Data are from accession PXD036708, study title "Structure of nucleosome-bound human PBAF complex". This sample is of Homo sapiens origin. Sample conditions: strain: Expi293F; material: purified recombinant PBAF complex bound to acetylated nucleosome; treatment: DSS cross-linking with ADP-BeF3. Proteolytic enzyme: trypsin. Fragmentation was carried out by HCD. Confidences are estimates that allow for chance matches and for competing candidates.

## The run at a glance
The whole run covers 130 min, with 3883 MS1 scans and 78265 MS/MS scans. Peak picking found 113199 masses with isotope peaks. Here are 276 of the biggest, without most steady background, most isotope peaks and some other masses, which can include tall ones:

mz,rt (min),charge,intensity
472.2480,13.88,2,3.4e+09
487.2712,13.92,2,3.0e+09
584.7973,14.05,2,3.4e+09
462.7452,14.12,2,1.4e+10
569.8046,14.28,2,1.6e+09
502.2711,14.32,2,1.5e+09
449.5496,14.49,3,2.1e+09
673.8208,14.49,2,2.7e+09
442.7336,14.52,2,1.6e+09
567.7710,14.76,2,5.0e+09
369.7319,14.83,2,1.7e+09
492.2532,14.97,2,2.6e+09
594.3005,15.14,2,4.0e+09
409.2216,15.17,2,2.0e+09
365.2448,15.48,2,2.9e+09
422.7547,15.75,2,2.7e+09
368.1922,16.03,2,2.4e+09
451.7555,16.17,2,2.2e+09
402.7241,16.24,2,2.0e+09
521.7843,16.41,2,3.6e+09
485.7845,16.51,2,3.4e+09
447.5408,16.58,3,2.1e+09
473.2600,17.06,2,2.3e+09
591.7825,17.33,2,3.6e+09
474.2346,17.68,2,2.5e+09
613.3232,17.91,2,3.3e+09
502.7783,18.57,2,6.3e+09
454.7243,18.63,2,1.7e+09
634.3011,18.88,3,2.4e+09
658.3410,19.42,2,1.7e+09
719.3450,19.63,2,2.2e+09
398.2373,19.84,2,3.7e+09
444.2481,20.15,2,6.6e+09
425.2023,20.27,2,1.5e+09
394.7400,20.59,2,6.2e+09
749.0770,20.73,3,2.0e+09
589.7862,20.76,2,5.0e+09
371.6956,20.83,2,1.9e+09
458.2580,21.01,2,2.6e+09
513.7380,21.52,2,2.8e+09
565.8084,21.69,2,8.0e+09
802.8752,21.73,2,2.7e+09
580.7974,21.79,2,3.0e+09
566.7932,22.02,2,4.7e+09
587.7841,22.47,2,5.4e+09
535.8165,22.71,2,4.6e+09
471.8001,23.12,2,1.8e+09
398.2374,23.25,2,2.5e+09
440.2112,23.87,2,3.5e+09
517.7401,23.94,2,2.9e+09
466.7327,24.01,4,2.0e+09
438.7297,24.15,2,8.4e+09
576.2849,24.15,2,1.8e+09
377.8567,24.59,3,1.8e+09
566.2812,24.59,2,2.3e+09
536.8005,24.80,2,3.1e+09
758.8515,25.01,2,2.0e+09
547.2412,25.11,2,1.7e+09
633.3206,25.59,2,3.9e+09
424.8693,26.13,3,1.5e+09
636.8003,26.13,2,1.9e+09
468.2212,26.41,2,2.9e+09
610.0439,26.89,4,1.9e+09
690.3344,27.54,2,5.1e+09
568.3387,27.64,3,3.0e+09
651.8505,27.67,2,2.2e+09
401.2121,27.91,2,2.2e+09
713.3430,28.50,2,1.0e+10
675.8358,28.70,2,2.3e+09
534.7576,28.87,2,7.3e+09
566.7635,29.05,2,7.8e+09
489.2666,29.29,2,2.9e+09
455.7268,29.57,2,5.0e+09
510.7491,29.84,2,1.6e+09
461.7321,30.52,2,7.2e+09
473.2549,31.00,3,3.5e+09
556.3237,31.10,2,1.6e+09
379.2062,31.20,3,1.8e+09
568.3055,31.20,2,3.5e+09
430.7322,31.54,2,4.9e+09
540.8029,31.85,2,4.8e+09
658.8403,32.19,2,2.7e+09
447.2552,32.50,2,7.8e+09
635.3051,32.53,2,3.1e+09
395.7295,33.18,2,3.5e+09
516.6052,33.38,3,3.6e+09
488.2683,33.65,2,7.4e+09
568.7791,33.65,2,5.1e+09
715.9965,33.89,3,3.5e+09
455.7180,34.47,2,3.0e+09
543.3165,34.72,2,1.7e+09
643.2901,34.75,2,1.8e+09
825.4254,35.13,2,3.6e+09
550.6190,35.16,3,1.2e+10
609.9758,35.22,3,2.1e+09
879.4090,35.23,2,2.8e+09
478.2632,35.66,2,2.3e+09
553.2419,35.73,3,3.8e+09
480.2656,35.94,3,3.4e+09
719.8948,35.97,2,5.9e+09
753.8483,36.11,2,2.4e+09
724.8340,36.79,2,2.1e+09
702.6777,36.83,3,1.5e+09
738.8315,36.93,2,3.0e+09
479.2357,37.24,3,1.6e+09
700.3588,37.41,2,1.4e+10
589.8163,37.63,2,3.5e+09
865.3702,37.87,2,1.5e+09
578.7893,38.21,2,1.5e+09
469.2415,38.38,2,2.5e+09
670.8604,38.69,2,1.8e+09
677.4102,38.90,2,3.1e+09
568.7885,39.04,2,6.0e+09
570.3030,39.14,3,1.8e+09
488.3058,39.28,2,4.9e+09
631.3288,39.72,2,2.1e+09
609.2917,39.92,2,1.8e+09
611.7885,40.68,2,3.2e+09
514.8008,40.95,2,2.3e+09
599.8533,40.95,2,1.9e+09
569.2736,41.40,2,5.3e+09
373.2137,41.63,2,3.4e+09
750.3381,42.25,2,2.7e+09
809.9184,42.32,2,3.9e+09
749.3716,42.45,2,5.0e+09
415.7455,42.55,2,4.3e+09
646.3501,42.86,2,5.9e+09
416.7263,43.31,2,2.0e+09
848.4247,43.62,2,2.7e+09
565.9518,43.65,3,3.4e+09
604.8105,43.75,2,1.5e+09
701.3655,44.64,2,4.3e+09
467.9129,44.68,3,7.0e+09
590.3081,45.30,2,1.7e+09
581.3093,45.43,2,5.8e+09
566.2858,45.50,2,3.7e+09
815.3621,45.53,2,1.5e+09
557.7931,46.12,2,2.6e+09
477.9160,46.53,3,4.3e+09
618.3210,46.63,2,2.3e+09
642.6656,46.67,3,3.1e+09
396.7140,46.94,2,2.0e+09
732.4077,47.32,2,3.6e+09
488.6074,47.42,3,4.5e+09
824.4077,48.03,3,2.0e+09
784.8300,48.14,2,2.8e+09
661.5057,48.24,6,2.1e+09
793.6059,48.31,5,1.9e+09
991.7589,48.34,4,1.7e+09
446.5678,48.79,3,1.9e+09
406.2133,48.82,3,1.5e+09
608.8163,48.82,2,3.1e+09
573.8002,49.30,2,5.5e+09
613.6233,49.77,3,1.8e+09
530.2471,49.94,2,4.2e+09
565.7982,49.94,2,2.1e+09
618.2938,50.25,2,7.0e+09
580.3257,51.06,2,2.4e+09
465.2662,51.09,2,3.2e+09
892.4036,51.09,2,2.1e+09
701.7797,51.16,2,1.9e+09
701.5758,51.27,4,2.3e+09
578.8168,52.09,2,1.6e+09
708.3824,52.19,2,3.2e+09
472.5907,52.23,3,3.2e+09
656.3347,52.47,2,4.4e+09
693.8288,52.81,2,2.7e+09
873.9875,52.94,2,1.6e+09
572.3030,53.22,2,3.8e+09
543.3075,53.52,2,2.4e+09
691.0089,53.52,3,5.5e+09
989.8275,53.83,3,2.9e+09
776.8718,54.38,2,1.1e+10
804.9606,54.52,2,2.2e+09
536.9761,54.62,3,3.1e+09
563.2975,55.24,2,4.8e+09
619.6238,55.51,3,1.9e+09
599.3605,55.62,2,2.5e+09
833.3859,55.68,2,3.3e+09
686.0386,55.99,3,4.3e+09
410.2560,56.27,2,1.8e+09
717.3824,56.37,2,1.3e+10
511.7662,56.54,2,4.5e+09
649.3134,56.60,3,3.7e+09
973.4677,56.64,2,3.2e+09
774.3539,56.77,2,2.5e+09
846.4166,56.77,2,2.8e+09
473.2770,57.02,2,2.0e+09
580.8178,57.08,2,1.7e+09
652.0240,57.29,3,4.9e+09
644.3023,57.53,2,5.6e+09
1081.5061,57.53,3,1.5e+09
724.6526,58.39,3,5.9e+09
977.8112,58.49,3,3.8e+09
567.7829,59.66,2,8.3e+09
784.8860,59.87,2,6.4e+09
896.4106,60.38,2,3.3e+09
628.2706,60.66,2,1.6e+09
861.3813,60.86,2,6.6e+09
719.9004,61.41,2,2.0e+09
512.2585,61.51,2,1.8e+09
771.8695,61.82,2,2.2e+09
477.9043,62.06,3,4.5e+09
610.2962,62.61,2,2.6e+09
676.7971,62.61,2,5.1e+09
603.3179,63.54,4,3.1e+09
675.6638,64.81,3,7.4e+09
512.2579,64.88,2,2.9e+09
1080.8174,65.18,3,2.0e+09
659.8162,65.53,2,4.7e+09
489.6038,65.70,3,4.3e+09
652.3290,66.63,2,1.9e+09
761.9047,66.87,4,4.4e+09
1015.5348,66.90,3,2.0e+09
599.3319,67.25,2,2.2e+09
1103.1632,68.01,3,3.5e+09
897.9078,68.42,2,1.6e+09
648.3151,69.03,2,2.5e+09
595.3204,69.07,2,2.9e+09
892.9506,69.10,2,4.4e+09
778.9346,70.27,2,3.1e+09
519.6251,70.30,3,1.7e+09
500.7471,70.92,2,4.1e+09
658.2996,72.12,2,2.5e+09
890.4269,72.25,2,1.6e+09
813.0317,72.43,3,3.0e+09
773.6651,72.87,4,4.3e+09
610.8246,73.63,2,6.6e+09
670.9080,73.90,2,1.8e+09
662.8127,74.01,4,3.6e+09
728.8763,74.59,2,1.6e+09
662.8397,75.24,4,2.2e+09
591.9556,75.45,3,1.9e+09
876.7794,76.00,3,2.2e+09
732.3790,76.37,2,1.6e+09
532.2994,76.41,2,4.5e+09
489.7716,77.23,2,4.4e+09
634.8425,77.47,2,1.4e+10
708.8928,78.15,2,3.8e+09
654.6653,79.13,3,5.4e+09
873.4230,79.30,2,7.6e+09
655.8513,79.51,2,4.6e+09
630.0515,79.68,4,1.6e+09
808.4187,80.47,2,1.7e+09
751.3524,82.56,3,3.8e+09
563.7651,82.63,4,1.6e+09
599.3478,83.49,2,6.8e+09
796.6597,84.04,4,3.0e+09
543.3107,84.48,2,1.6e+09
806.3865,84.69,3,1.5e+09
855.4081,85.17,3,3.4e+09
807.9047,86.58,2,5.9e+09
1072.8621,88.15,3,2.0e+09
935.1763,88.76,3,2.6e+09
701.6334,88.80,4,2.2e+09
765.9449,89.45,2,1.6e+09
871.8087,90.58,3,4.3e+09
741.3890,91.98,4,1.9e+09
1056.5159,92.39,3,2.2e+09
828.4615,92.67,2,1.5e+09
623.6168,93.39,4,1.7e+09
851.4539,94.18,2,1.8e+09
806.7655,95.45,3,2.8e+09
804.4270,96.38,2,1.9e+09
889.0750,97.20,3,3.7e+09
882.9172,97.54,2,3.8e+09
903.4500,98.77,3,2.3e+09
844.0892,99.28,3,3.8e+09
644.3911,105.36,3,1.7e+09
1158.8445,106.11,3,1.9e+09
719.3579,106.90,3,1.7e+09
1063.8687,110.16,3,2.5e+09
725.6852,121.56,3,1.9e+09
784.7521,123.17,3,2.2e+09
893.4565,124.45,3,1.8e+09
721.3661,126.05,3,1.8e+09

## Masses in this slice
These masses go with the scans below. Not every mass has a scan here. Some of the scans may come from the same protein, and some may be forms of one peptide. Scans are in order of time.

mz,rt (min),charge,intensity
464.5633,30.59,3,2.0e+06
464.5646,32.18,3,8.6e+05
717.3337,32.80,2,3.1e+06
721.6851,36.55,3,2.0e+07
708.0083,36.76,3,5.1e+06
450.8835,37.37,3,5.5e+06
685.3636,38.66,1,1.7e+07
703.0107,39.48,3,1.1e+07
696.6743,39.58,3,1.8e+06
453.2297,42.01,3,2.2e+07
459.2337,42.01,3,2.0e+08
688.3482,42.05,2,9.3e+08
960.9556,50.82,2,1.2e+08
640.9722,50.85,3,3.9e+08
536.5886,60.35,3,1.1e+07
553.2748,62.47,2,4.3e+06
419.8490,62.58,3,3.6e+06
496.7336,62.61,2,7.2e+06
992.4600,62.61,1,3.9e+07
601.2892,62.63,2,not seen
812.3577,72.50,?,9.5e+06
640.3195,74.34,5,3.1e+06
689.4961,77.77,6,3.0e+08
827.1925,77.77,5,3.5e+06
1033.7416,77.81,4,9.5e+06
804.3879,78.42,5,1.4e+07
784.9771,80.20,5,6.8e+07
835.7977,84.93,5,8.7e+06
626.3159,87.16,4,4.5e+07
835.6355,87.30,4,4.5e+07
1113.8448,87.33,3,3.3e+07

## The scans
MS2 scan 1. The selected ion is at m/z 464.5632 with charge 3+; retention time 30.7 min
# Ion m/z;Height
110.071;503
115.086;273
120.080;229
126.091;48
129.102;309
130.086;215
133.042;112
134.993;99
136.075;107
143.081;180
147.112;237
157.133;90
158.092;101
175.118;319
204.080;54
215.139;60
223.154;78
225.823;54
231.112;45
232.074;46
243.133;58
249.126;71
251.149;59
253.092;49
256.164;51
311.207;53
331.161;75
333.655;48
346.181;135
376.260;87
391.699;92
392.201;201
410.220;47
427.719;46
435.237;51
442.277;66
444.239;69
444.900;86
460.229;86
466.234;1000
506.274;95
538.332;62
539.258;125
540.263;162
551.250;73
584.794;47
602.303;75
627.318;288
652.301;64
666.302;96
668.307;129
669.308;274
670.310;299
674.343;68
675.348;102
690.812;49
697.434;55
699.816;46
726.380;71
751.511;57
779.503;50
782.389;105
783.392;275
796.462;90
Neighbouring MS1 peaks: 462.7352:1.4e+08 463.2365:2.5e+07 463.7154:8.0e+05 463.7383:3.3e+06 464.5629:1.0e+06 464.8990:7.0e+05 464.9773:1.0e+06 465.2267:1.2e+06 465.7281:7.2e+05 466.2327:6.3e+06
Call: RNLAGDVC[+57.0215]AIM[+15.9949]R [probable]
Peak identities:
175.118: y1
435.237: y3
506.274: y4
666.302: y5
333.655: y5^2+
627.318: b6
726.380: b7
158.092: y1-17
442.277: y4-64
602.303: y5-64
133.042: imm. C(cam)

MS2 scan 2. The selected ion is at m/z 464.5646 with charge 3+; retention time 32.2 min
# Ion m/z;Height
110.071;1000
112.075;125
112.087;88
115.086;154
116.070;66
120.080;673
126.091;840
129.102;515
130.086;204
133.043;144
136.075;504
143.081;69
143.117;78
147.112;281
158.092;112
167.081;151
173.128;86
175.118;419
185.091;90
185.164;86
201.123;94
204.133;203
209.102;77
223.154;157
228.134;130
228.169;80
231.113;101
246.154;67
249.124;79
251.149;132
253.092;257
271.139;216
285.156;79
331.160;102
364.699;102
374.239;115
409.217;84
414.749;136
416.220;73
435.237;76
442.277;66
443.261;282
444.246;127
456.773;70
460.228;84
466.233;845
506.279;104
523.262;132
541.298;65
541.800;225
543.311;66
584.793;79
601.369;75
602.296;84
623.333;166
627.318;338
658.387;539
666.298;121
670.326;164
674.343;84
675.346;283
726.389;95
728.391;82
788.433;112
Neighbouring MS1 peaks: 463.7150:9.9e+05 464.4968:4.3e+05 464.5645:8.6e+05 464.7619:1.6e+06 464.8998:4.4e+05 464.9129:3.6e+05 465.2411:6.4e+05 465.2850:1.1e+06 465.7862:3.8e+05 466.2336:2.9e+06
Same precursor as scan 1, but 2 min later. The peaks in common include that scan's b6, b7, y1, y3, y4 and y5.
Call: RNLAGDVC[+57.0215]AIM[+15.9949]R [probable]
Peak identities:
175.118: y1
435.237: y3
506.279: y4
666.298: y5
627.318: b6
726.389: b7
158.092: y1-17
442.277: y4-64
112.087: imm. R-17
133.043: imm. C(cam)

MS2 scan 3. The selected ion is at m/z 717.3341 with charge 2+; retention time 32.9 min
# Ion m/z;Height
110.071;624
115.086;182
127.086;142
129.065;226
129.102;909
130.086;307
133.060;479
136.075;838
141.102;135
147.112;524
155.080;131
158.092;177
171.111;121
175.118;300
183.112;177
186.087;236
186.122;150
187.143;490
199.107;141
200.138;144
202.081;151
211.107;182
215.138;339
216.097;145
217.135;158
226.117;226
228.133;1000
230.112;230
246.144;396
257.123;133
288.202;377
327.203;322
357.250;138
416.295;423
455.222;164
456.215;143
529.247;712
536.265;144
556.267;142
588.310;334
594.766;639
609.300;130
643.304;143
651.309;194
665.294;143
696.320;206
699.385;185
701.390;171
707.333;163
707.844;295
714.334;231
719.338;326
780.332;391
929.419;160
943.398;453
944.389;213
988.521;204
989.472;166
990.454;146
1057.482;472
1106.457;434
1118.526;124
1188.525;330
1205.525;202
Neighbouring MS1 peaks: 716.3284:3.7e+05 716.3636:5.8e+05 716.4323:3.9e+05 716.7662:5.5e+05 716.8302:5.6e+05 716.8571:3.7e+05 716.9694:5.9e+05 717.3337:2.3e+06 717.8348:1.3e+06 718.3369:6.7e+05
Call: TPQQTSASQQMLN [secure]
Peak identities:
133.060: y1
246.144: y2
199.107: b2
455.222: b4
556.267: b5
643.304: b6
714.334: b7
929.419: b9
1057.482: b10
1188.525: b11
228.133: y2-18
696.320: b7-18
171.111: a2

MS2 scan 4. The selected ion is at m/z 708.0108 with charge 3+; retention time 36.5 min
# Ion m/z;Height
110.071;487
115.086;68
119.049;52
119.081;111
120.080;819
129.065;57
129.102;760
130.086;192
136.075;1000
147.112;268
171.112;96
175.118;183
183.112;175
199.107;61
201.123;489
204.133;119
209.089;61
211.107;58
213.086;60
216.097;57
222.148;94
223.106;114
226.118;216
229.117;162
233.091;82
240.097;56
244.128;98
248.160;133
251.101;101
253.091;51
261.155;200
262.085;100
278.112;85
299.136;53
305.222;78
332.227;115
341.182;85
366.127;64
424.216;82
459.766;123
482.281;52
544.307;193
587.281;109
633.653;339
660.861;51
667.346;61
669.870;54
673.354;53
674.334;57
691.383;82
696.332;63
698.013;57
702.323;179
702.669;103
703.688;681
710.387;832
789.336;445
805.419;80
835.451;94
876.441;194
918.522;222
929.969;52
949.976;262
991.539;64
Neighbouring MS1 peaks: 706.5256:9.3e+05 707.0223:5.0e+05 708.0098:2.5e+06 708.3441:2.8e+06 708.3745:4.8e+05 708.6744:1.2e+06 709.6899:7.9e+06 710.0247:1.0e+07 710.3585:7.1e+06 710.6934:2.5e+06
Call: TPQQTSASQQM[+15.9949]LNFPDKGK [probable]
Peak identities:
147.112: y1
204.133: y2
332.227: y3
544.307: y5
691.383: y6
805.419: y7
199.107: b2
129.102: y1-18
130.086: y1-17
696.332: b7-18
171.112: a2
341.182: PDK internal
120.080: imm. F

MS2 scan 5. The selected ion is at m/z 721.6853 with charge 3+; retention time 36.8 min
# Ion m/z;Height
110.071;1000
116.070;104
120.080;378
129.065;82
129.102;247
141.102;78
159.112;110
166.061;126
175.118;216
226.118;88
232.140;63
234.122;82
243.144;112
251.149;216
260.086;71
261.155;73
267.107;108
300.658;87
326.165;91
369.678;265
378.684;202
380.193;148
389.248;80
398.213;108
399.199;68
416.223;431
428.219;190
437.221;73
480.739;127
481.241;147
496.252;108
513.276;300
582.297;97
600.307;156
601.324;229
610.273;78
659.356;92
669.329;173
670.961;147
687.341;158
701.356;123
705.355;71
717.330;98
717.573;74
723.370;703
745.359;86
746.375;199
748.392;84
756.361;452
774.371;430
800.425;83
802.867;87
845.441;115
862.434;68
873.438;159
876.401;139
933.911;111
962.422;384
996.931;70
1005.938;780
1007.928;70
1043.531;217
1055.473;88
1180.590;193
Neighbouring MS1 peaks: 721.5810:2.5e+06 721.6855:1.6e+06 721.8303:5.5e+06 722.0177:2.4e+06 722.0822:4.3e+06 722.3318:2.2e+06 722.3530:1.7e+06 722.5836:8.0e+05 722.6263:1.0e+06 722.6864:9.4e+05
Call: TPQQTSASQQMLNFPDK[+57.0215]GK [outside chance]; alternatively TPQQTSASQQMLNFPDKGK[+57.0215] [outside chance]
Same sequence; the site is what is uncertain.
Peak identities for the leading candidate:
389.248: y3
601.324: y5
748.392: y6
862.434: y7
129.102: y1-18
437.221: b4-18
120.080: imm. F

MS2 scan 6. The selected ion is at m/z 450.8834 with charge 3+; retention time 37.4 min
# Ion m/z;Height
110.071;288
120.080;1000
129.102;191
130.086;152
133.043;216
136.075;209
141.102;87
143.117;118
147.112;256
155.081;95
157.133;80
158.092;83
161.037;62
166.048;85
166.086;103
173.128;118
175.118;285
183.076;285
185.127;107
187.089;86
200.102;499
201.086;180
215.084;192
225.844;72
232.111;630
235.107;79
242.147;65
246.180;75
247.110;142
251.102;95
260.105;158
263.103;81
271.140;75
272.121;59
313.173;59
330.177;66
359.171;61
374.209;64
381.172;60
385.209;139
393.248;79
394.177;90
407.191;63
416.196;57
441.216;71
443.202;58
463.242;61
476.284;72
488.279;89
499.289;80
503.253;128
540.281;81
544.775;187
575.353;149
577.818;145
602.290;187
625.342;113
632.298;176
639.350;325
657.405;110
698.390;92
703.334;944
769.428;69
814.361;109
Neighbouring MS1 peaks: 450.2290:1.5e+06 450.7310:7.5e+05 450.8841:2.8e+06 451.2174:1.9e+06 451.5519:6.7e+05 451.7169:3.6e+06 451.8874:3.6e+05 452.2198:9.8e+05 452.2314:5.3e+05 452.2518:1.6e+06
Call: FDYNSVHAIER [probable]
Peak identities:
175.118: y1
488.279: y4
625.342: y5
313.173: y5^2+
463.242: y8^2+
544.775: y9^2+
602.290: y10^2+
263.103: b2
158.092: y1-17
235.107: a2
110.071: imm. H
120.080: imm. F
136.075: imm. Y

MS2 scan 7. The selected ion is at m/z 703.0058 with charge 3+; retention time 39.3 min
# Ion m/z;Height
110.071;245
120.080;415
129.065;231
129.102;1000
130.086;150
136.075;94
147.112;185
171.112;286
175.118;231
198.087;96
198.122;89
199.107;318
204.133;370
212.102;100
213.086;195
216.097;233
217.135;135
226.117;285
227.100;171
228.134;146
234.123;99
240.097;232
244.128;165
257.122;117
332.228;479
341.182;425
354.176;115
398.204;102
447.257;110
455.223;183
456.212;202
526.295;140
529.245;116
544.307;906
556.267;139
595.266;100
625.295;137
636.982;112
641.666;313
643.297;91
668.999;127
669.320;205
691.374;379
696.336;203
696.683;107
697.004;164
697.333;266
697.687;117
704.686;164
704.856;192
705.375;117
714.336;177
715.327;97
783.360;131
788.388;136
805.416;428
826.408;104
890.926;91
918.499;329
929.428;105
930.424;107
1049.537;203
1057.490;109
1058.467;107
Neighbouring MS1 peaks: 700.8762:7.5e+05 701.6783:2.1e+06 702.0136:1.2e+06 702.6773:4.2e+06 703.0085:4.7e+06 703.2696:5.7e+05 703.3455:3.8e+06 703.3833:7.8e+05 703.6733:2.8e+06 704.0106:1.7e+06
Relative to scan 4, the neutral mass is about 15.01 Da lighter. Shared peaks include scan 4's b2, y1, y2, y3, y5, y6 and y7.
Call: TPQQTSASQQ[+0.9840]MLNFPDKGK [favoured]; alternatively TPQQTSASQ[+0.9840]QMLNFPDKGK [outside chance]
Same sequence; the site is what is uncertain.
Peak identities for the leading candidate:
147.112: y1
204.133: y2
332.228: y3
447.257: y4
544.307: y5
691.374: y6
805.416: y7
918.499: y8
1049.537: y9
697.333: y12^2+
890.926: y16^2+
669.320: y18^3+
199.107: b2
455.223: b4
556.267: b5
643.297: b6
714.336: b7
929.428: b9
1058.467: b10
129.102: y1-18
130.086: y1-17
526.295: y5-18
788.388: y7-17
625.295: b6-18
783.360: b8-18
171.112: a2
697.004: precursor-18^3+
198.087: SQ-18 internal
198.122: PQ-28 internal
213.086: PD internal
216.097: SQ internal
226.117: PQ internal
228.134: LN internal
244.128: DK internal
257.122: QQ internal
341.182: PDK internal
354.176: PQQ internal
398.204: PDKG internal
120.080: imm. F
930.424: b9 isotope

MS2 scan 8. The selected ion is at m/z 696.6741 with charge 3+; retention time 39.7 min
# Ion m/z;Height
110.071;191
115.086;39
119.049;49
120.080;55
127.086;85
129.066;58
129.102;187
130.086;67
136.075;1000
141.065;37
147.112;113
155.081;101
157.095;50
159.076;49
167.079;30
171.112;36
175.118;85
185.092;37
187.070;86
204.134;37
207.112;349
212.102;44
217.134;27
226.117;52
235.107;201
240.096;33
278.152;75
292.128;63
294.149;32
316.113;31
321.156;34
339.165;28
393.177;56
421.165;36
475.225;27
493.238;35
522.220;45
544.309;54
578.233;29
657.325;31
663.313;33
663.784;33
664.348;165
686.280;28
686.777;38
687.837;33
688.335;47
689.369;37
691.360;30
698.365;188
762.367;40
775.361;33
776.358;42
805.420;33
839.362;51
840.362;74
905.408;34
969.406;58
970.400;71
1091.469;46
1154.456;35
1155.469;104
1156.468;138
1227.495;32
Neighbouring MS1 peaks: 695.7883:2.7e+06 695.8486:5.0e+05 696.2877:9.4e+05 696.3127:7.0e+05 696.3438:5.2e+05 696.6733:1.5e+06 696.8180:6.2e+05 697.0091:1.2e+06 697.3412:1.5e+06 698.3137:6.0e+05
Call: TPQQTSAS[-18.0106]QQMLNFPDKGK [outside chance]; alternatively T[-18.0106]PQQTSASQQMLNFPDKGK [outside chance]
Same sequence; the site is what is uncertain.
Peak identities for the leading candidate:
147.112: y1
204.134: y2
544.309: y5
805.420: y7
687.837: y12^2+
129.102: y1-18
130.086: y1-17
171.112: a2
120.080: imm. F
688.335: y12^2+ isotope

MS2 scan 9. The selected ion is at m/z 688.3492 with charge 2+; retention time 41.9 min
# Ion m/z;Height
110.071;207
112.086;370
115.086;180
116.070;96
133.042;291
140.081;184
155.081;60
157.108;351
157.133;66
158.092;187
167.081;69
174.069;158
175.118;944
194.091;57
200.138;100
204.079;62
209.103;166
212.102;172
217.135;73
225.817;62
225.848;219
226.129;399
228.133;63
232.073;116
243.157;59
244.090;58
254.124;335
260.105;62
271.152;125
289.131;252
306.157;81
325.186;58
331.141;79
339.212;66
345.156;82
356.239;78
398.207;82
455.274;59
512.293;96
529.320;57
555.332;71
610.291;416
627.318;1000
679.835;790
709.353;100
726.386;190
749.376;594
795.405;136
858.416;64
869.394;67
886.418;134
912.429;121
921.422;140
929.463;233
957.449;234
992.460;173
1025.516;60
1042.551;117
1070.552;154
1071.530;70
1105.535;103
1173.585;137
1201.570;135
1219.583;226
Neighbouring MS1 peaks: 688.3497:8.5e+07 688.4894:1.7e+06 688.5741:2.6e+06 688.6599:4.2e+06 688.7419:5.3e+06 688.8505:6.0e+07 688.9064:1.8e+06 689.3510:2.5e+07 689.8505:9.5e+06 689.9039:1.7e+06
Relative to scan 1, the neutral mass is about 15.98 Da lighter. The peaks in common include scan 1's b6, b7 and y1.
Call: RNLAGDVC[+57.0215]AIMR [secure]
Peak identities:
175.118: y1
306.157: y2
749.376: y6
921.422: y8
992.460: y9
1105.535: y10
1219.583: y11
610.291: y11^2+
271.152: b2
455.274: b4
512.293: b5
627.318: b6
726.386: b7
886.418: b8
957.449: b9
1070.552: b10
1201.570: b11
157.108: y1-18
158.092: y1-17
289.131: y2-17
254.124: b2-17
709.353: b7-17
869.394: b8-17
243.157: a2
356.239: a3
858.416: a8
929.463: a9
1173.585: a11
679.835: precursor-17^2+
200.138: NL-28 internal
204.079: C[+57.0215]A-28 internal
228.133: NL internal
232.073: C[+57.0215]A internal
244.090: AGD internal
260.105: VC[+57.0215] internal
331.141: VC[+57.0215]A internal
345.156: C[+57.0215]AI internal
112.086: imm. R-17
133.042: imm. C(cam)

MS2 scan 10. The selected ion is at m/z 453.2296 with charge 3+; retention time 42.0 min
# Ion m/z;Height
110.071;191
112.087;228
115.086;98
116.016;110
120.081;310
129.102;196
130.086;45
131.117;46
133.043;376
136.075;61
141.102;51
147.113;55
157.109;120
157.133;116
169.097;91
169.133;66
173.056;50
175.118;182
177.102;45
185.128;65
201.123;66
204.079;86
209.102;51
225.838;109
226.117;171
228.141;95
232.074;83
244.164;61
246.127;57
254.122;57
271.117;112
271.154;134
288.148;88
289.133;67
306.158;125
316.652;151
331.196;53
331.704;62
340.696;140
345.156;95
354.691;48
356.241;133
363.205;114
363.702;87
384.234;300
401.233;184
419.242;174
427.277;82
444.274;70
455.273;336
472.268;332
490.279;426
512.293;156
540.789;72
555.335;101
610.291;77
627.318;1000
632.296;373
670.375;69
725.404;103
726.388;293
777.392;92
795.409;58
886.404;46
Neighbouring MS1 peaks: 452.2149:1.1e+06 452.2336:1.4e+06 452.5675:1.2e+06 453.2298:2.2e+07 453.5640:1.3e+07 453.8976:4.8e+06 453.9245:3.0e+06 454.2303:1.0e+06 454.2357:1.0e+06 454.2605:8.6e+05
Call: no reliable match

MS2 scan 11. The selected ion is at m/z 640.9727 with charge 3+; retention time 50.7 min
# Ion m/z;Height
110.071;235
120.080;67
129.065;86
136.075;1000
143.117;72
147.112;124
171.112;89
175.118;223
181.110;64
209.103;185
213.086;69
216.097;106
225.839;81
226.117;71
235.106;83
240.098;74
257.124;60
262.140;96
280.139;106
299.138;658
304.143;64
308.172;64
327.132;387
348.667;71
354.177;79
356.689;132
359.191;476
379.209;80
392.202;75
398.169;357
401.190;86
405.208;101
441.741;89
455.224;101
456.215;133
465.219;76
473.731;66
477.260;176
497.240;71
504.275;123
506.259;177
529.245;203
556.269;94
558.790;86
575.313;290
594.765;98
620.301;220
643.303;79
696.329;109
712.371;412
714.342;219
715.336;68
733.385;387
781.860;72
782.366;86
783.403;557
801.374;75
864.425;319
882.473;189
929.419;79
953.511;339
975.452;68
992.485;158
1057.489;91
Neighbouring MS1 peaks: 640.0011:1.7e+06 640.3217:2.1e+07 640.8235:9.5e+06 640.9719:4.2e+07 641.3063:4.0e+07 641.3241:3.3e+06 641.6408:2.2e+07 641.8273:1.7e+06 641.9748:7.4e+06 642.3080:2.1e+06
Against scan 3, the neutral mass is about 487.24 Da heavier. The peaks in common include scan 3's b4, b5, b6, b7, b9 and b10. Shifted by that mass: scan 3's y1 to 620.301 (y5 here), y2 to 733.385 (y6 here).
Call: TPQQTSASQQMLNFPDK [secure]
Peak identities:
147.112: y1
262.140: y2
359.191: y3
506.259: y4
620.301: y5
733.385: y6
864.425: y7
992.485: y8
455.224: b4
556.269: b5
643.303: b6
714.342: b7
801.374: b8
929.419: b9
1057.489: b10
975.452: y8-17
696.329: b7-18
171.112: a2
354.177: PQQ internal
120.080: imm. F

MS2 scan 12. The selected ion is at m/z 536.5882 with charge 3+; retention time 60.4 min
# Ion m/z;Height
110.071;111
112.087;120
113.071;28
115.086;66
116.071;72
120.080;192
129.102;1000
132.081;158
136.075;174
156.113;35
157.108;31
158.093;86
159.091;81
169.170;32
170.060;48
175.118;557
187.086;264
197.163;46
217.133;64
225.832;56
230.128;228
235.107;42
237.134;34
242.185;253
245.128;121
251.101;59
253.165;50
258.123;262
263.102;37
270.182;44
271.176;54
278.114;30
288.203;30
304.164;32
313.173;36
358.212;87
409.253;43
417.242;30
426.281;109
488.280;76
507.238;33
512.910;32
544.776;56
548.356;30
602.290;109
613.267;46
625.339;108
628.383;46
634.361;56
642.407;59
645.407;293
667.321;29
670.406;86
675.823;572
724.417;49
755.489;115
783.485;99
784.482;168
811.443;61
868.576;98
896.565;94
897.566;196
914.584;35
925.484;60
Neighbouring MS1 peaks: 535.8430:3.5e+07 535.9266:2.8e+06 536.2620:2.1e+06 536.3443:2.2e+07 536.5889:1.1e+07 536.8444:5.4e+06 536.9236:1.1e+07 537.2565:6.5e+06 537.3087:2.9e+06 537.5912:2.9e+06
Compared with scan 6, the neutral mass is about 257.11 Da heavier. Shared peaks include that scan's y1, y4, y5, y5^2+, y9^2+ and y10^2+.
Call: AWFDYNSVHAIER [secure]
Peak identities:
175.118: y1
304.164: y2
417.242: y3
488.280: y4
625.339: y5
313.173: y5^2+
811.443: y7
925.484: y8
544.776: y9^2+
602.290: y10^2+
675.823: y11^2+
512.910: y12^3+
258.123: b2
157.108: y1-18
158.093: y1-17
230.128: a2
110.071: imm. H
112.087: imm. R-17
120.080: imm. F
136.075: imm. Y
159.091: imm. W

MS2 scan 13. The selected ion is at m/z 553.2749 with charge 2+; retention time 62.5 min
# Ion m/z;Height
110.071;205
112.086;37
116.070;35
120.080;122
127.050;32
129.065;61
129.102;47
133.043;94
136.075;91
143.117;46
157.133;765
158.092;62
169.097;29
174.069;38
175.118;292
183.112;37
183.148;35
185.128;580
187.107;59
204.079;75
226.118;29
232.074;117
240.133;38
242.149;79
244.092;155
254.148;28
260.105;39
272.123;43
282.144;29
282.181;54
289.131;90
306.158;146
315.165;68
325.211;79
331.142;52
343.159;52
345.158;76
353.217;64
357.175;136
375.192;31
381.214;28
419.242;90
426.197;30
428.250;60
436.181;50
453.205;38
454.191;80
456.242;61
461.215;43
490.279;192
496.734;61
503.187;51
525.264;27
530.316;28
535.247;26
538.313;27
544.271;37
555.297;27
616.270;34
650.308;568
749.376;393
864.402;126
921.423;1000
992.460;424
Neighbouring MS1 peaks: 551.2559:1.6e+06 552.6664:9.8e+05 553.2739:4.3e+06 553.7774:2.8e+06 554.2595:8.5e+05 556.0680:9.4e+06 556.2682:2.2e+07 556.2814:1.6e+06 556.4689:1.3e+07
Against scan 9, this peptide measures about 270.15 Da lighter. The peaks in common include scan 9's y1, y2, y6, y8 and y9. Moved by the same mass: that scan's b4 to 185.128 (b2 here), b5 to 242.149 (b3 here), b6 to 357.175 (b4 here), b7 to 456.242 (b5 here), b8 to 616.270 (b6 here).
Call: LAGDVC[+57.0215]AIMR [secure]
Peak identities:
175.118: y1
306.158: y2
419.242: y3
490.279: y4
650.308: y5
749.376: y6
375.192: y6^2+
864.402: y7
921.423: y8
461.215: y8^2+
992.460: y9
496.734: y9^2+
185.128: b2
242.149: b3
357.175: b4
456.242: b5
616.270: b6
158.092: y1-17
289.131: y2-17
157.133: a2
428.250: a5
544.271: precursor-18^2+
129.065: AG internal
204.079: C[+57.0215]A-28 internal
232.074: C[+57.0215]A internal
244.092: AGD internal
260.105: VC[+57.0215] internal
272.123: GDV internal
331.142: VC[+57.0215]A internal
343.159: AGDV internal
345.158: C[+57.0215]AI internal
112.086: imm. R-17
133.043: imm. C(cam)

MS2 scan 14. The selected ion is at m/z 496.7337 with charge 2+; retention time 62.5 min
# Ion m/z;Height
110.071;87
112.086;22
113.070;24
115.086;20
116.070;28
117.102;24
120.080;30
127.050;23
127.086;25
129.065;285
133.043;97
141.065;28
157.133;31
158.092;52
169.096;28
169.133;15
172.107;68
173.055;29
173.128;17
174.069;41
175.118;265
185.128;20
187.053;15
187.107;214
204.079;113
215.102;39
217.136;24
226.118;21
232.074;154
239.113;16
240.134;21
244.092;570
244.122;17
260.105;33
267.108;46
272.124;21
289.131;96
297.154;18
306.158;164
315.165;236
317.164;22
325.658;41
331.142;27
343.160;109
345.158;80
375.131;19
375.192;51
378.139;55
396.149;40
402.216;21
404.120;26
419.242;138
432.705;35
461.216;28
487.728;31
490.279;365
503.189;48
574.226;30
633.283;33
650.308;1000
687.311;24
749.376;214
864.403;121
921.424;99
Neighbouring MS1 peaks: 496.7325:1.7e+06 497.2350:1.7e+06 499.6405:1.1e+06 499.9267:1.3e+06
Relative to scan 13, this peptide measures about 113.08 Da lighter. Shared peaks include scan 13's y3, y4, y5, y6, y6^2+, y7, y8 and y8^2+. Moved by the same mass: scan 13's b3 to 129.065 (b2 here), b4 to 244.092 (b3 here), b5 to 343.160 (b4 here), b6 to 503.189 (b5 here).
Call: AGDVC[+57.0215]AIMR [secure]
Peak identities:
175.118: y1
306.158: y2
419.242: y3
490.279: y4
650.308: y5
325.658: y5^2+
749.376: y6
375.192: y6^2+
864.403: y7
432.705: y7^2+
921.424: y8
461.216: y8^2+
129.065: b2
244.092: b3
343.160: b4
503.189: b5
574.226: b6
687.311: b7
158.092: y1-17
289.131: y2-17
402.216: y3-17
633.283: y5-17
315.165: a4
487.728: precursor-18^2+
157.133: AI-28 internal
173.055: GD internal
185.128: AI internal
187.107: DV-28 internal
204.079: C[+57.0215]A-28 internal
215.102: DV internal
232.074: C[+57.0215]A internal
260.105: VC[+57.0215] internal
272.124: GDV internal
331.142: VC[+57.0215]A internal
345.158: C[+57.0215]AI internal
375.131: DVC[+57.0215] internal
112.086: imm. R-17
133.043: imm. C(cam)

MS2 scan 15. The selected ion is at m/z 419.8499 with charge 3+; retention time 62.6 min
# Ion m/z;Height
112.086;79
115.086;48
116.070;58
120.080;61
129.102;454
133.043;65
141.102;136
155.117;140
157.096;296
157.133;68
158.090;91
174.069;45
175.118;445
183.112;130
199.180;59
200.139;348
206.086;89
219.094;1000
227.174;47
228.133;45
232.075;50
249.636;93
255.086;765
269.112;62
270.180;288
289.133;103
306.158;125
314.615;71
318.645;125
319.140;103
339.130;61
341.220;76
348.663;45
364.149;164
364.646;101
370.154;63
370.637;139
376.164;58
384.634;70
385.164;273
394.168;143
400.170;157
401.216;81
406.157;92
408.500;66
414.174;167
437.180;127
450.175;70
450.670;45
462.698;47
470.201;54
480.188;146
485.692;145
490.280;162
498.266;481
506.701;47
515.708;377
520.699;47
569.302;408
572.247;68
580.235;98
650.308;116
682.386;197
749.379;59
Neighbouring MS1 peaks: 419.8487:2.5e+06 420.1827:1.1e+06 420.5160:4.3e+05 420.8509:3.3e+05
Compared with scan 9, this peptide measures about 118.16 Da lighter. Recurring here: scan 9's y1, y2 and y6.
Call: NLAGDVC[+57.0215]AIMR and a calcium ion in place of two protons (+37.947 Da), position not fixed by the fragments [probable]
Peak identities:
175.118: y1
306.158: y2
490.280: y4
650.308: y5
749.379: y6
480.188: y8^2+
515.708: y9^2+
572.247: y10^2+
228.133: b2
158.090: y1-17
289.133: y2-17
506.701: y9-18^2+
200.139: a2
414.174: precursor-17^3+
112.086: imm. R-17
133.043: imm. C(cam)

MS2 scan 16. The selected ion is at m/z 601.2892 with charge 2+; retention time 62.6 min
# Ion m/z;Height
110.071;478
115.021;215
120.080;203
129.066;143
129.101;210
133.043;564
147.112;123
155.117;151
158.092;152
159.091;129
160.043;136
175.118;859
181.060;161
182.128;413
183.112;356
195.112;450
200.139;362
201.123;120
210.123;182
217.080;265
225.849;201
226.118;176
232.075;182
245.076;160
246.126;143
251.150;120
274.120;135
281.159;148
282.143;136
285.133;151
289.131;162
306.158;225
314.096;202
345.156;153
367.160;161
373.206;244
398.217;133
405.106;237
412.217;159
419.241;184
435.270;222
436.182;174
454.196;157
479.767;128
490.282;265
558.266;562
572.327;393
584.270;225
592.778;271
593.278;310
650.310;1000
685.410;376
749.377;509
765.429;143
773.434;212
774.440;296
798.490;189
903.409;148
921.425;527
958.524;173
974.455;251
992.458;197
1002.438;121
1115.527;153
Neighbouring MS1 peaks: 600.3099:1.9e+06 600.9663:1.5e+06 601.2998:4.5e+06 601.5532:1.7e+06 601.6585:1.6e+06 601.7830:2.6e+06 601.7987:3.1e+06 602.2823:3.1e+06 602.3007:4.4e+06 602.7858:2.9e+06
Call: none found

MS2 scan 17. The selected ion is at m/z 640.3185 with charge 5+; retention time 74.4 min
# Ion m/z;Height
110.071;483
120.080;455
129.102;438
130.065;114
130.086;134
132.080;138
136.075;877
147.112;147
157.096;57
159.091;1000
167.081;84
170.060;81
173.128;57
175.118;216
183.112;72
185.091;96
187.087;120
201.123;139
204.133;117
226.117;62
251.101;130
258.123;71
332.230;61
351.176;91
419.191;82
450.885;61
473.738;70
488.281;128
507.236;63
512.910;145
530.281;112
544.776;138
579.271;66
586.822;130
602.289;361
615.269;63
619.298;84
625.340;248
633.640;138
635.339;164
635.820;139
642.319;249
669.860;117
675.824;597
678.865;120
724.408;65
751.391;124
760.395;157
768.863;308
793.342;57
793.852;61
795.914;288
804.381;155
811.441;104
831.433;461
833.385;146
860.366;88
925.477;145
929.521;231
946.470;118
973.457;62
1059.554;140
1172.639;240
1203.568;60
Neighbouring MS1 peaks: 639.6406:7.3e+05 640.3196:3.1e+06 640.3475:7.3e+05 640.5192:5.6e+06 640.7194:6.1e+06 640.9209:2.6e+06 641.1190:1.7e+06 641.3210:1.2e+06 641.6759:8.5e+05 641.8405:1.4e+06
Against scan 12, the neutral mass is about 1589.81 Da heavier. The peaks in common include that scan's y4, y5, y7, y8, y9^2+, y10^2+, y11^2+ and y12^3+.
Call: VTEQTHHIIIPSYAAWFDYNSVHAIER [secure]
Peak identities:
175.118: y1
488.281: y4
625.340: y5
724.408: y6
811.441: y7
925.477: y8
544.776: y9^2+
1203.568: y10
602.289: y10^2+
675.824: y11^2+
450.885: y11^3+
768.863: y12^2+
512.910: y12^3+
804.381: y13^2+
201.123: b2
833.385: b7
946.470: b8
473.738: b8^2+
1059.554: b9
530.281: b9^2+
1172.639: b10
586.822: b10^2+
678.865: b12^2+
760.395: b13^2+
795.914: b14^2+
831.433: b15^2+
183.112: b2-18
669.860: b12-18^2+
173.128: a2
157.096: PS-28 internal
167.081: PS-18 internal
185.091: PS internal
251.101: SY internal
258.123: AW internal
419.191: PSYA internal
110.071: imm. H
120.080: imm. F
136.075: imm. Y
159.091: imm. W

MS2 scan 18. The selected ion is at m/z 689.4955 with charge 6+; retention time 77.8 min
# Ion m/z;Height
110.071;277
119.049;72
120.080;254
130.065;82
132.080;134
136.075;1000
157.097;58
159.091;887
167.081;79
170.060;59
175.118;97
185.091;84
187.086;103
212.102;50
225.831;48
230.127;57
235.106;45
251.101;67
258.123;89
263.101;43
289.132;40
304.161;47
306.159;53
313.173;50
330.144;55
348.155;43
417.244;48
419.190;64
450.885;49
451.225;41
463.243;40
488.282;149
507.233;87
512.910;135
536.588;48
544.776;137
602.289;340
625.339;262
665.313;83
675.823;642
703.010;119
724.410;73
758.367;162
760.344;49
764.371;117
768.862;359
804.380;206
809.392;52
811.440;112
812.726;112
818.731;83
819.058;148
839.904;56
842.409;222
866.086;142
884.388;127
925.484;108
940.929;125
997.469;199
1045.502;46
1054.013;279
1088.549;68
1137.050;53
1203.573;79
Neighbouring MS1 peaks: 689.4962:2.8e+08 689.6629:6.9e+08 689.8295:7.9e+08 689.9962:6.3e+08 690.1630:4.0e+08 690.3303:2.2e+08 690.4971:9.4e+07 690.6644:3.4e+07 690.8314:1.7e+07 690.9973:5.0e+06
Compared with scan 17, this peptide measures about 934.37 Da heavier. The peaks in common include scan 17's y9^2+, y10, y10^2+, y11^2+, y11^3+, y12^2+, y12^3+ and y13^2+. Moved by the same mass, divided by the ion's charge: scan 17's b8^2+ to 940.929 (b16^2+ here), b9^2+ to 997.469 (b17^2+ here), b10^2+ to 1054.013 (b18^2+ here).
Call: NPDLHEDNVTEQTHHIIIPSYAAWFDYNSVHAIER [secure]
Peak identities:
175.118: y1
304.161: y2
417.244: y3
488.282: y4
625.339: y5
313.173: y5^2+
724.410: y6
811.440: y7
925.484: y8
463.243: y8^2+
1088.549: y9
544.776: y9^2+
1203.573: y10
602.289: y10^2+
675.823: y11^2+
450.885: y11^3+
768.862: y12^2+
512.910: y12^3+
804.380: y13^2+
536.588: y13^3+
839.904: y14^2+
212.102: b2
884.388: b15^2+
940.929: b16^2+
997.469: b17^2+
665.313: b17^3+
1054.013: b18^2+
703.010: b18^3+
764.371: b20^3+
818.731: b21^3+
842.409: b22^3+
866.086: b23^3+
760.344: y12-17^2+
1045.502: b18-17^2+
1137.050: b20-18^2+
157.097: PS-28 internal
167.081: PS-18 internal
185.091: PS internal
230.127: AW-28 internal
235.106: YA internal
251.101: SY internal
258.123: AW internal
263.101: FD internal
330.144: PSY-18 internal
348.155: PSY internal
419.190: PSYA internal
451.225: HAIE internal
110.071: imm. H
120.080: imm. F
136.075: imm. Y
159.091: imm. W
819.058: b21^3+ isotope

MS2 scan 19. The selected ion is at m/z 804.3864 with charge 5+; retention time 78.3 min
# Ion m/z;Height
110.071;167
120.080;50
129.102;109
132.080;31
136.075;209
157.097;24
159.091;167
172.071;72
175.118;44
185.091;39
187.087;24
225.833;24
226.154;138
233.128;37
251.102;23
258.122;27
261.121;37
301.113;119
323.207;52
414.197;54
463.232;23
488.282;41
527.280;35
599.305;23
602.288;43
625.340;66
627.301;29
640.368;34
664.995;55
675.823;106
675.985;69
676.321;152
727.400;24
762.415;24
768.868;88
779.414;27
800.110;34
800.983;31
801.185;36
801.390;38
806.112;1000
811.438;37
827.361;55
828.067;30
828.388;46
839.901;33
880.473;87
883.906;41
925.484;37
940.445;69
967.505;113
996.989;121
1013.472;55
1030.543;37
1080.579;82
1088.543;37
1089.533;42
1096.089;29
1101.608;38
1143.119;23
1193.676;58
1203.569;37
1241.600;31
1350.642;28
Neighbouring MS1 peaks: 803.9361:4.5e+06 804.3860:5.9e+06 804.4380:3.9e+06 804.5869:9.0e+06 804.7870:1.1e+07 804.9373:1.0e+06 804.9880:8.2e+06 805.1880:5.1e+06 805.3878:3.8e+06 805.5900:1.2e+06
Relative to scan 18, this peptide measures about 114.03 Da lighter. Shared peaks include scan 18's y7, y8, y9, y10, y10^2+, y11^2+, y12^2+ and y14^2+. Moved by the same mass, divided by the ion's charge: scan 18's b15^2+ to 827.361 (b14^2+ here), b16^2+ to 883.906 (b15^2+ here), b17^2+ to 940.445 (b16^2+ here), b17^3+ to 627.301 (b16^3+ here), b18^2+ to 996.989 (b17^2+ here).
Call: PDLHEDNVTEQTHHIIIPSYAAWFDYNSVHAIER [probable]
Peak identities:
175.118: y1
488.282: y4
625.340: y5
811.438: y7
925.484: y8
1088.543: y9
1203.569: y10
602.288: y10^2+
1350.642: y11
675.823: y11^2+
768.868: y12^2+
839.901: y14^2+
1013.472: y17^2+
675.985: y17^3+
463.232: b4
827.361: b14^2+
883.906: b15^2+
940.445: b16^2+
627.301: b16^3+
996.989: b17^2+
664.995: b17^3+
1241.600: b22^2+
828.067: b22^3+
185.091: a2
800.983: precursor-17^5+
251.102: SY internal
258.122: AW internal
110.071: imm. H
120.080: imm. F
136.075: imm. Y
159.091: imm. W
676.321: y17^3+ isotope
801.185: precursor-17^5+ isotope
801.390: precursor-17^5+ 2nd isotope

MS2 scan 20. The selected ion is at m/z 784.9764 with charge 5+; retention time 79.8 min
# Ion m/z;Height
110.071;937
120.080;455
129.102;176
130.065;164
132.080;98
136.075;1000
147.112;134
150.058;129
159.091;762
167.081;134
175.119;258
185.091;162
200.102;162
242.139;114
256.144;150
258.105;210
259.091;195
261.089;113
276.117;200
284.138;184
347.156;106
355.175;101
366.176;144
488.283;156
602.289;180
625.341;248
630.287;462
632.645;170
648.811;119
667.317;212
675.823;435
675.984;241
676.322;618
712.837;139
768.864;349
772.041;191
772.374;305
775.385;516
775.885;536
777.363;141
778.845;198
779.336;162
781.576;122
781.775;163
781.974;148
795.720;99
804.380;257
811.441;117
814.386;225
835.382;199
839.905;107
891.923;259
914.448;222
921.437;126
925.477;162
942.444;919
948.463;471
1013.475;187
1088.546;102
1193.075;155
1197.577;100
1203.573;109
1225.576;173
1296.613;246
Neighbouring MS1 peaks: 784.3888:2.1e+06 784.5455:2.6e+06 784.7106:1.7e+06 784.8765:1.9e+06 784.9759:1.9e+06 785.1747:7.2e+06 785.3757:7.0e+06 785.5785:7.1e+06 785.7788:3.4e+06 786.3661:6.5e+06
Against scan 19, this peptide measures about 97.05 Da lighter. Recurring here: scan 19's y9, y10, y10^2+, y11^2+, y12^2+, y14^2+, y17^2+ and y17^3+. Shifted by that mass, divided by the ion's charge: scan 19's b4 to 366.176 (b3 here), b14^2+ to 778.845 (b13^2+ here), b15^2+ to 835.382 (b14^2+ here), b16^2+ to 891.923 (b15^2+ here), b17^2+ to 948.463 (b16^2+ here).
Call: DLHEDNVTEQTHHIIIPSYAAWFDYNSVHAIER [secure]
Peak identities:
175.119: y1
488.283: y4
625.341: y5
242.139: y6^3+
811.441: y7
925.477: y8
1088.546: y9
1203.573: y10
602.289: y10^2+
675.823: y11^2+
768.864: y12^2+
804.380: y13^2+
839.905: y14^2+
921.437: y15^2+
1013.475: y17^2+
675.984: y17^3+
366.176: b3
778.845: b13^2+
835.382: b14^2+
891.923: b15^2+
948.463: b16^2+
632.645: b16^3+
772.041: b20^3+
1193.075: b21^2+
795.720: b21^3+
667.317: y11-17^2+
781.576: precursor-17^5+
167.081: PS-18 internal
185.091: PS internal
110.071: imm. H
120.080: imm. F
136.075: imm. Y
159.091: imm. W
676.322: y11^2+ isotope
772.374: b20^3+ isotope
781.775: precursor-17^5+ isotope
781.974: precursor-17^5+ 2nd isotope

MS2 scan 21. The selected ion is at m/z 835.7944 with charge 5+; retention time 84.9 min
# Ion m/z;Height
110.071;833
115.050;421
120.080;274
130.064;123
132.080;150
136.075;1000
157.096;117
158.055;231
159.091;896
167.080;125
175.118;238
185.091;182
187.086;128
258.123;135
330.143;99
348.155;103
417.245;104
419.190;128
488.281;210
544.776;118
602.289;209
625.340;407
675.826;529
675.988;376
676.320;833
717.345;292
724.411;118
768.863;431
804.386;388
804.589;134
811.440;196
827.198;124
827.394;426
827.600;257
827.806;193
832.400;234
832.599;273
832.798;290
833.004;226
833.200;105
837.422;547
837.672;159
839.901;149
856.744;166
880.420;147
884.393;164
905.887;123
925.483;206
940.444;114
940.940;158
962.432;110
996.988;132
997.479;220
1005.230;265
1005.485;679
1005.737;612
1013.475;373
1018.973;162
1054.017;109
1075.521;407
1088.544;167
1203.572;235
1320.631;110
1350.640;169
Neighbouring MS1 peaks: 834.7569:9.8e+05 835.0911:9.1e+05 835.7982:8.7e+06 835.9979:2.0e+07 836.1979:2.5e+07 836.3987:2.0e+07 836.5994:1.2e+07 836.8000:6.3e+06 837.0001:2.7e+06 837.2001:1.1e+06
Relative to scan 18, the neutral mass is about 43.01 Da heavier. Shared peaks include scan 18's y9, y9^2+, y10, y10^2+, y11^2+, y12^2+, y13^2+ and y14^2+. Moved by the same mass, divided by the ion's charge: that scan's b15^2+ to 905.887, b16^2+ to 962.432, b17^2+ to 1018.973, b18^2+ to 1075.521, b18^3+ to 717.345.
Call: [+43.0058]-NPDLHEDNVTEQTHHIIIPSYAAWFDYNSVHAIER [probable]
Peak identities:
175.118: y1
417.245: y3
488.281: y4
625.340: y5
724.411: y6
811.440: y7
925.483: y8
1088.544: y9
544.776: y9^2+
1203.572: y10
602.289: y10^2+
1350.640: y11
675.826: y11^2+
768.863: y12^2+
804.386: y13^2+
839.901: y14^2+
1013.475: y17^2+
675.988: y17^3+
158.055: b1
905.887: b15^2+
962.432: b16^2+
1018.973: b17^2+
1075.521: b18^2+
717.345: b18^3+
856.744: b22^3+
880.420: b23^3+
157.096: PS-28 internal
167.080: PS-18 internal
185.091: PS internal
258.123: AW internal
330.143: PSY-18 internal
348.155: PSY internal
419.190: PSYA internal
110.071: imm. H
120.080: imm. F
136.075: imm. Y
159.091: imm. W
676.320: y17^3+ isotope

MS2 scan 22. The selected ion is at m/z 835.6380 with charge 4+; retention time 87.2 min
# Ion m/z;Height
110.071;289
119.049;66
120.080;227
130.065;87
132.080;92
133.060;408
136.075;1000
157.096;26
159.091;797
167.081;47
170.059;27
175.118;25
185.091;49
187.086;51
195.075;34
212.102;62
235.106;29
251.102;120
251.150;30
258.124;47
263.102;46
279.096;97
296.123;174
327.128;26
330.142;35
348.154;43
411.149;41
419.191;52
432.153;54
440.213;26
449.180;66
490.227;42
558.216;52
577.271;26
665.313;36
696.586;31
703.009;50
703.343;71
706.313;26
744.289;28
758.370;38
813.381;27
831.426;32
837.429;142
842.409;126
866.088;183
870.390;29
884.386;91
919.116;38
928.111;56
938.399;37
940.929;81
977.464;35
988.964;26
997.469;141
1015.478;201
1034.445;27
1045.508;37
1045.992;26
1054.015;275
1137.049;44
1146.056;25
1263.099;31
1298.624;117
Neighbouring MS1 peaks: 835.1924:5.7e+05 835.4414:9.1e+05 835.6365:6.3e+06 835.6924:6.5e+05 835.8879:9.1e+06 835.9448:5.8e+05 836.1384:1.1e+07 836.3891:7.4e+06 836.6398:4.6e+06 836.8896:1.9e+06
Against scan 18, this peptide measures about 792.41 Da lighter. Recurring here: that scan's b15^2+, b16^2+, b17^2+, b17^3+, b18^2+, b18^3+, b22^3+ and b23^3+.
Call: NPDLHEDNVTEQTHHIIIPSYAAWFDYN [secure]
Peak identities:
133.060: y1
296.123: y2
411.149: y3
558.216: y4
744.289: y5
212.102: b2
327.128: b3
440.213: b4
577.271: b5
706.313: b6
1034.445: b9
884.386: b15^2+
940.929: b16^2+
997.469: b17^2+
665.313: b17^3+
1054.015: b18^2+
703.009: b18^3+
1146.056: b20^2+
1263.099: b22^2+
842.409: b22^3+
1298.624: b23^2+
866.088: b23^3+
928.111: b24^3+
1015.478: b26^3+
279.096: y2-17
195.075: b2-17
988.964: b17-17^2+
1045.508: b18-17^2+
1137.049: b20-18^2+
157.096: PS-28 internal
167.081: PS-18 internal
185.091: PS internal
235.106: YA internal
251.102: SY internal
251.150: LH internal
258.124: AW internal
263.102: FD internal
330.142: PSY-18 internal
348.154: PSY internal
419.191: PSYA internal
449.180: WFD internal
490.227: PSYAA internal
110.071: imm. H
120.080: imm. F
136.075: imm. Y
159.091: imm. W
703.343: b18^3+ isotope

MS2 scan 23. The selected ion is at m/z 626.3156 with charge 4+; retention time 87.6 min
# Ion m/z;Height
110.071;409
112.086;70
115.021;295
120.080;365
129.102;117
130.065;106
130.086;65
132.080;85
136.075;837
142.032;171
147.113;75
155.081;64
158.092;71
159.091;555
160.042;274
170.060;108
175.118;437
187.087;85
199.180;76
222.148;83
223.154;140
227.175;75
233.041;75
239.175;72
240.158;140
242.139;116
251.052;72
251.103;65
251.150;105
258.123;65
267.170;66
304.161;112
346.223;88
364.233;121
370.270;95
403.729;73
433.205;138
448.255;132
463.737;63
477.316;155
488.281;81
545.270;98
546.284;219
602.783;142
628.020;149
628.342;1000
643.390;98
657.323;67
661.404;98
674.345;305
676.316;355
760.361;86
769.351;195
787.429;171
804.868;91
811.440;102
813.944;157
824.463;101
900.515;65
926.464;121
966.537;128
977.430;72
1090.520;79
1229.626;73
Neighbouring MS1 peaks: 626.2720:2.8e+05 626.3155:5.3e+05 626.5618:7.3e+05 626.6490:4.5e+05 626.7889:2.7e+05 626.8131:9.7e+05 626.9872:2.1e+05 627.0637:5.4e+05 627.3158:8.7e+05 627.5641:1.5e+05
Relative to scan 17, the neutral mass is about 695.32 Da lighter. Shared peaks include that scan's y1, y4 and y7. Moved by the same mass, divided by the ion's charge: that scan's b8 to 251.150 (b2 here), b9 to 364.233 (b3 here), b10 to 477.316 (b4 here), b14^2+ to 448.255 (b8^2+ here).
Call: HIIIPSYAAWFDYNSVHAIER [secure]
Peak identities:
175.118: y1
304.161: y2
488.281: y4
242.139: y6^3+
811.440: y7
251.150: b2
364.233: b3
477.316: b4
661.404: b6
824.463: b7
448.255: b8^2+
966.537: b9
158.092: y1-17
346.223: b3-18
643.390: b6-18
403.729: b7-18^2+
223.154: a2
199.180: II-28 internal
227.175: II internal
251.103: SY internal
258.123: AW internal
110.071: imm. H
112.086: imm. R-17
120.080: imm. F
136.075: imm. Y
159.091: imm. W

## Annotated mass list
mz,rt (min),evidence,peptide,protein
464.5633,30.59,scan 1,RNLAGDVC[+57.0215]AIM[+15.9949]R,SMARCC2
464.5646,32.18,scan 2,RNLAGDVC[+57.0215]AIM[+15.9949]R,SMARCC2
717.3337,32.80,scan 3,TPQQTSASQQMLN,SMARCC2
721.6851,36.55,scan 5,TPQQTSASQQMLNFPDK[+57.0215]GK (only a guess),"SMARCC2, if the peptide is right"
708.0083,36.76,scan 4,TPQQTSASQQM[+15.9949]LNFPDKGK,SMARCC2
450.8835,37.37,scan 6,FDYNSVHAIER,SMARCC2
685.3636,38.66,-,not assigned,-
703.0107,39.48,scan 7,TPQQTSASQQ[+0.9840]MLNFPDKGK (site uncertain),SMARCC2
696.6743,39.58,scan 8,TPQQTSAS[-18.0106]QQMLNFPDKGK (only a guess),"SMARCC2, if the peptide is right"
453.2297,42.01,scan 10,not assigned,-
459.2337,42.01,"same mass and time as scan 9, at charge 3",RNLAGDVC[+57.0215]AIMR,SMARCC2
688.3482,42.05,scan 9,RNLAGDVC[+57.0215]AIMR,SMARCC2
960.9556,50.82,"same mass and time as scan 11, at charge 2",TPQQTSASQQMLNFPDK,SMARCC2
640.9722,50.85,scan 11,TPQQTSASQQMLNFPDK,SMARCC2
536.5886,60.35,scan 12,AWFDYNSVHAIER,SMARCC2
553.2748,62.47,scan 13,LAGDVC[+57.0215]AIMR,SMARCC2
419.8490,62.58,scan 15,NLAGDVC[+57.0215]AIMR with a calcium ion in place of two protons (+37.947 Da); the site is not settled,SMARCC2
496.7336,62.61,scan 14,AGDVC[+57.0215]AIMR,SMARCC2
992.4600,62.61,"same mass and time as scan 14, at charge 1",AGDVC[+57.0215]AIMR,SMARCC2
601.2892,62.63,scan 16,not assigned,-
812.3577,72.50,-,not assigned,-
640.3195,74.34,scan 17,VTEQTHHIIIPSYAAWFDYNSVHAIER,SMARCC2
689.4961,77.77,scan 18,NPDLHEDNVTEQTHHIIIPSYAAWFDYNSVHAIER,SMARCC2
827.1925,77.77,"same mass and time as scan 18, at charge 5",NPDLHEDNVTEQTHHIIIPSYAAWFDYNSVHAIER,SMARCC2
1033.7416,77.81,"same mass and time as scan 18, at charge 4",NPDLHEDNVTEQTHHIIIPSYAAWFDYNSVHAIER,SMARCC2
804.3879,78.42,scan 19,PDLHEDNVTEQTHHIIIPSYAAWFDYNSVHAIER,SMARCC2
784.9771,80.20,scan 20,DLHEDNVTEQTHHIIIPSYAAWFDYNSVHAIER,SMARCC2
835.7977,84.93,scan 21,[+43.0058]-NPDLHEDNVTEQTHHIIIPSYAAWFDYNSVHAIER,SMARCC2
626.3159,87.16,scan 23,HIIIPSYAAWFDYNSVHAIER,SMARCC2
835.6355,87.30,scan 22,NPDLHEDNVTEQTHHIIIPSYAAWFDYN,SMARCC2
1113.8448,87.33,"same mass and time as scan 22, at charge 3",NPDLHEDNVTEQTHHIIIPSYAAWFDYN,SMARCC2

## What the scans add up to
- Scans 1, 2, 3, 4, 6, 7, 9, 11, 12, 13, 14, 15, 17, 18, 19, 20, 21, 22 and 23: 15 peptides of SWI/SNF complex subunit SMARCC2 (SMARCC2, Q8TAQ2). These scans cover residues 409-443, 488-499 and 548-566 of its 1214 residues. Scans 5 and 8 may belong here too.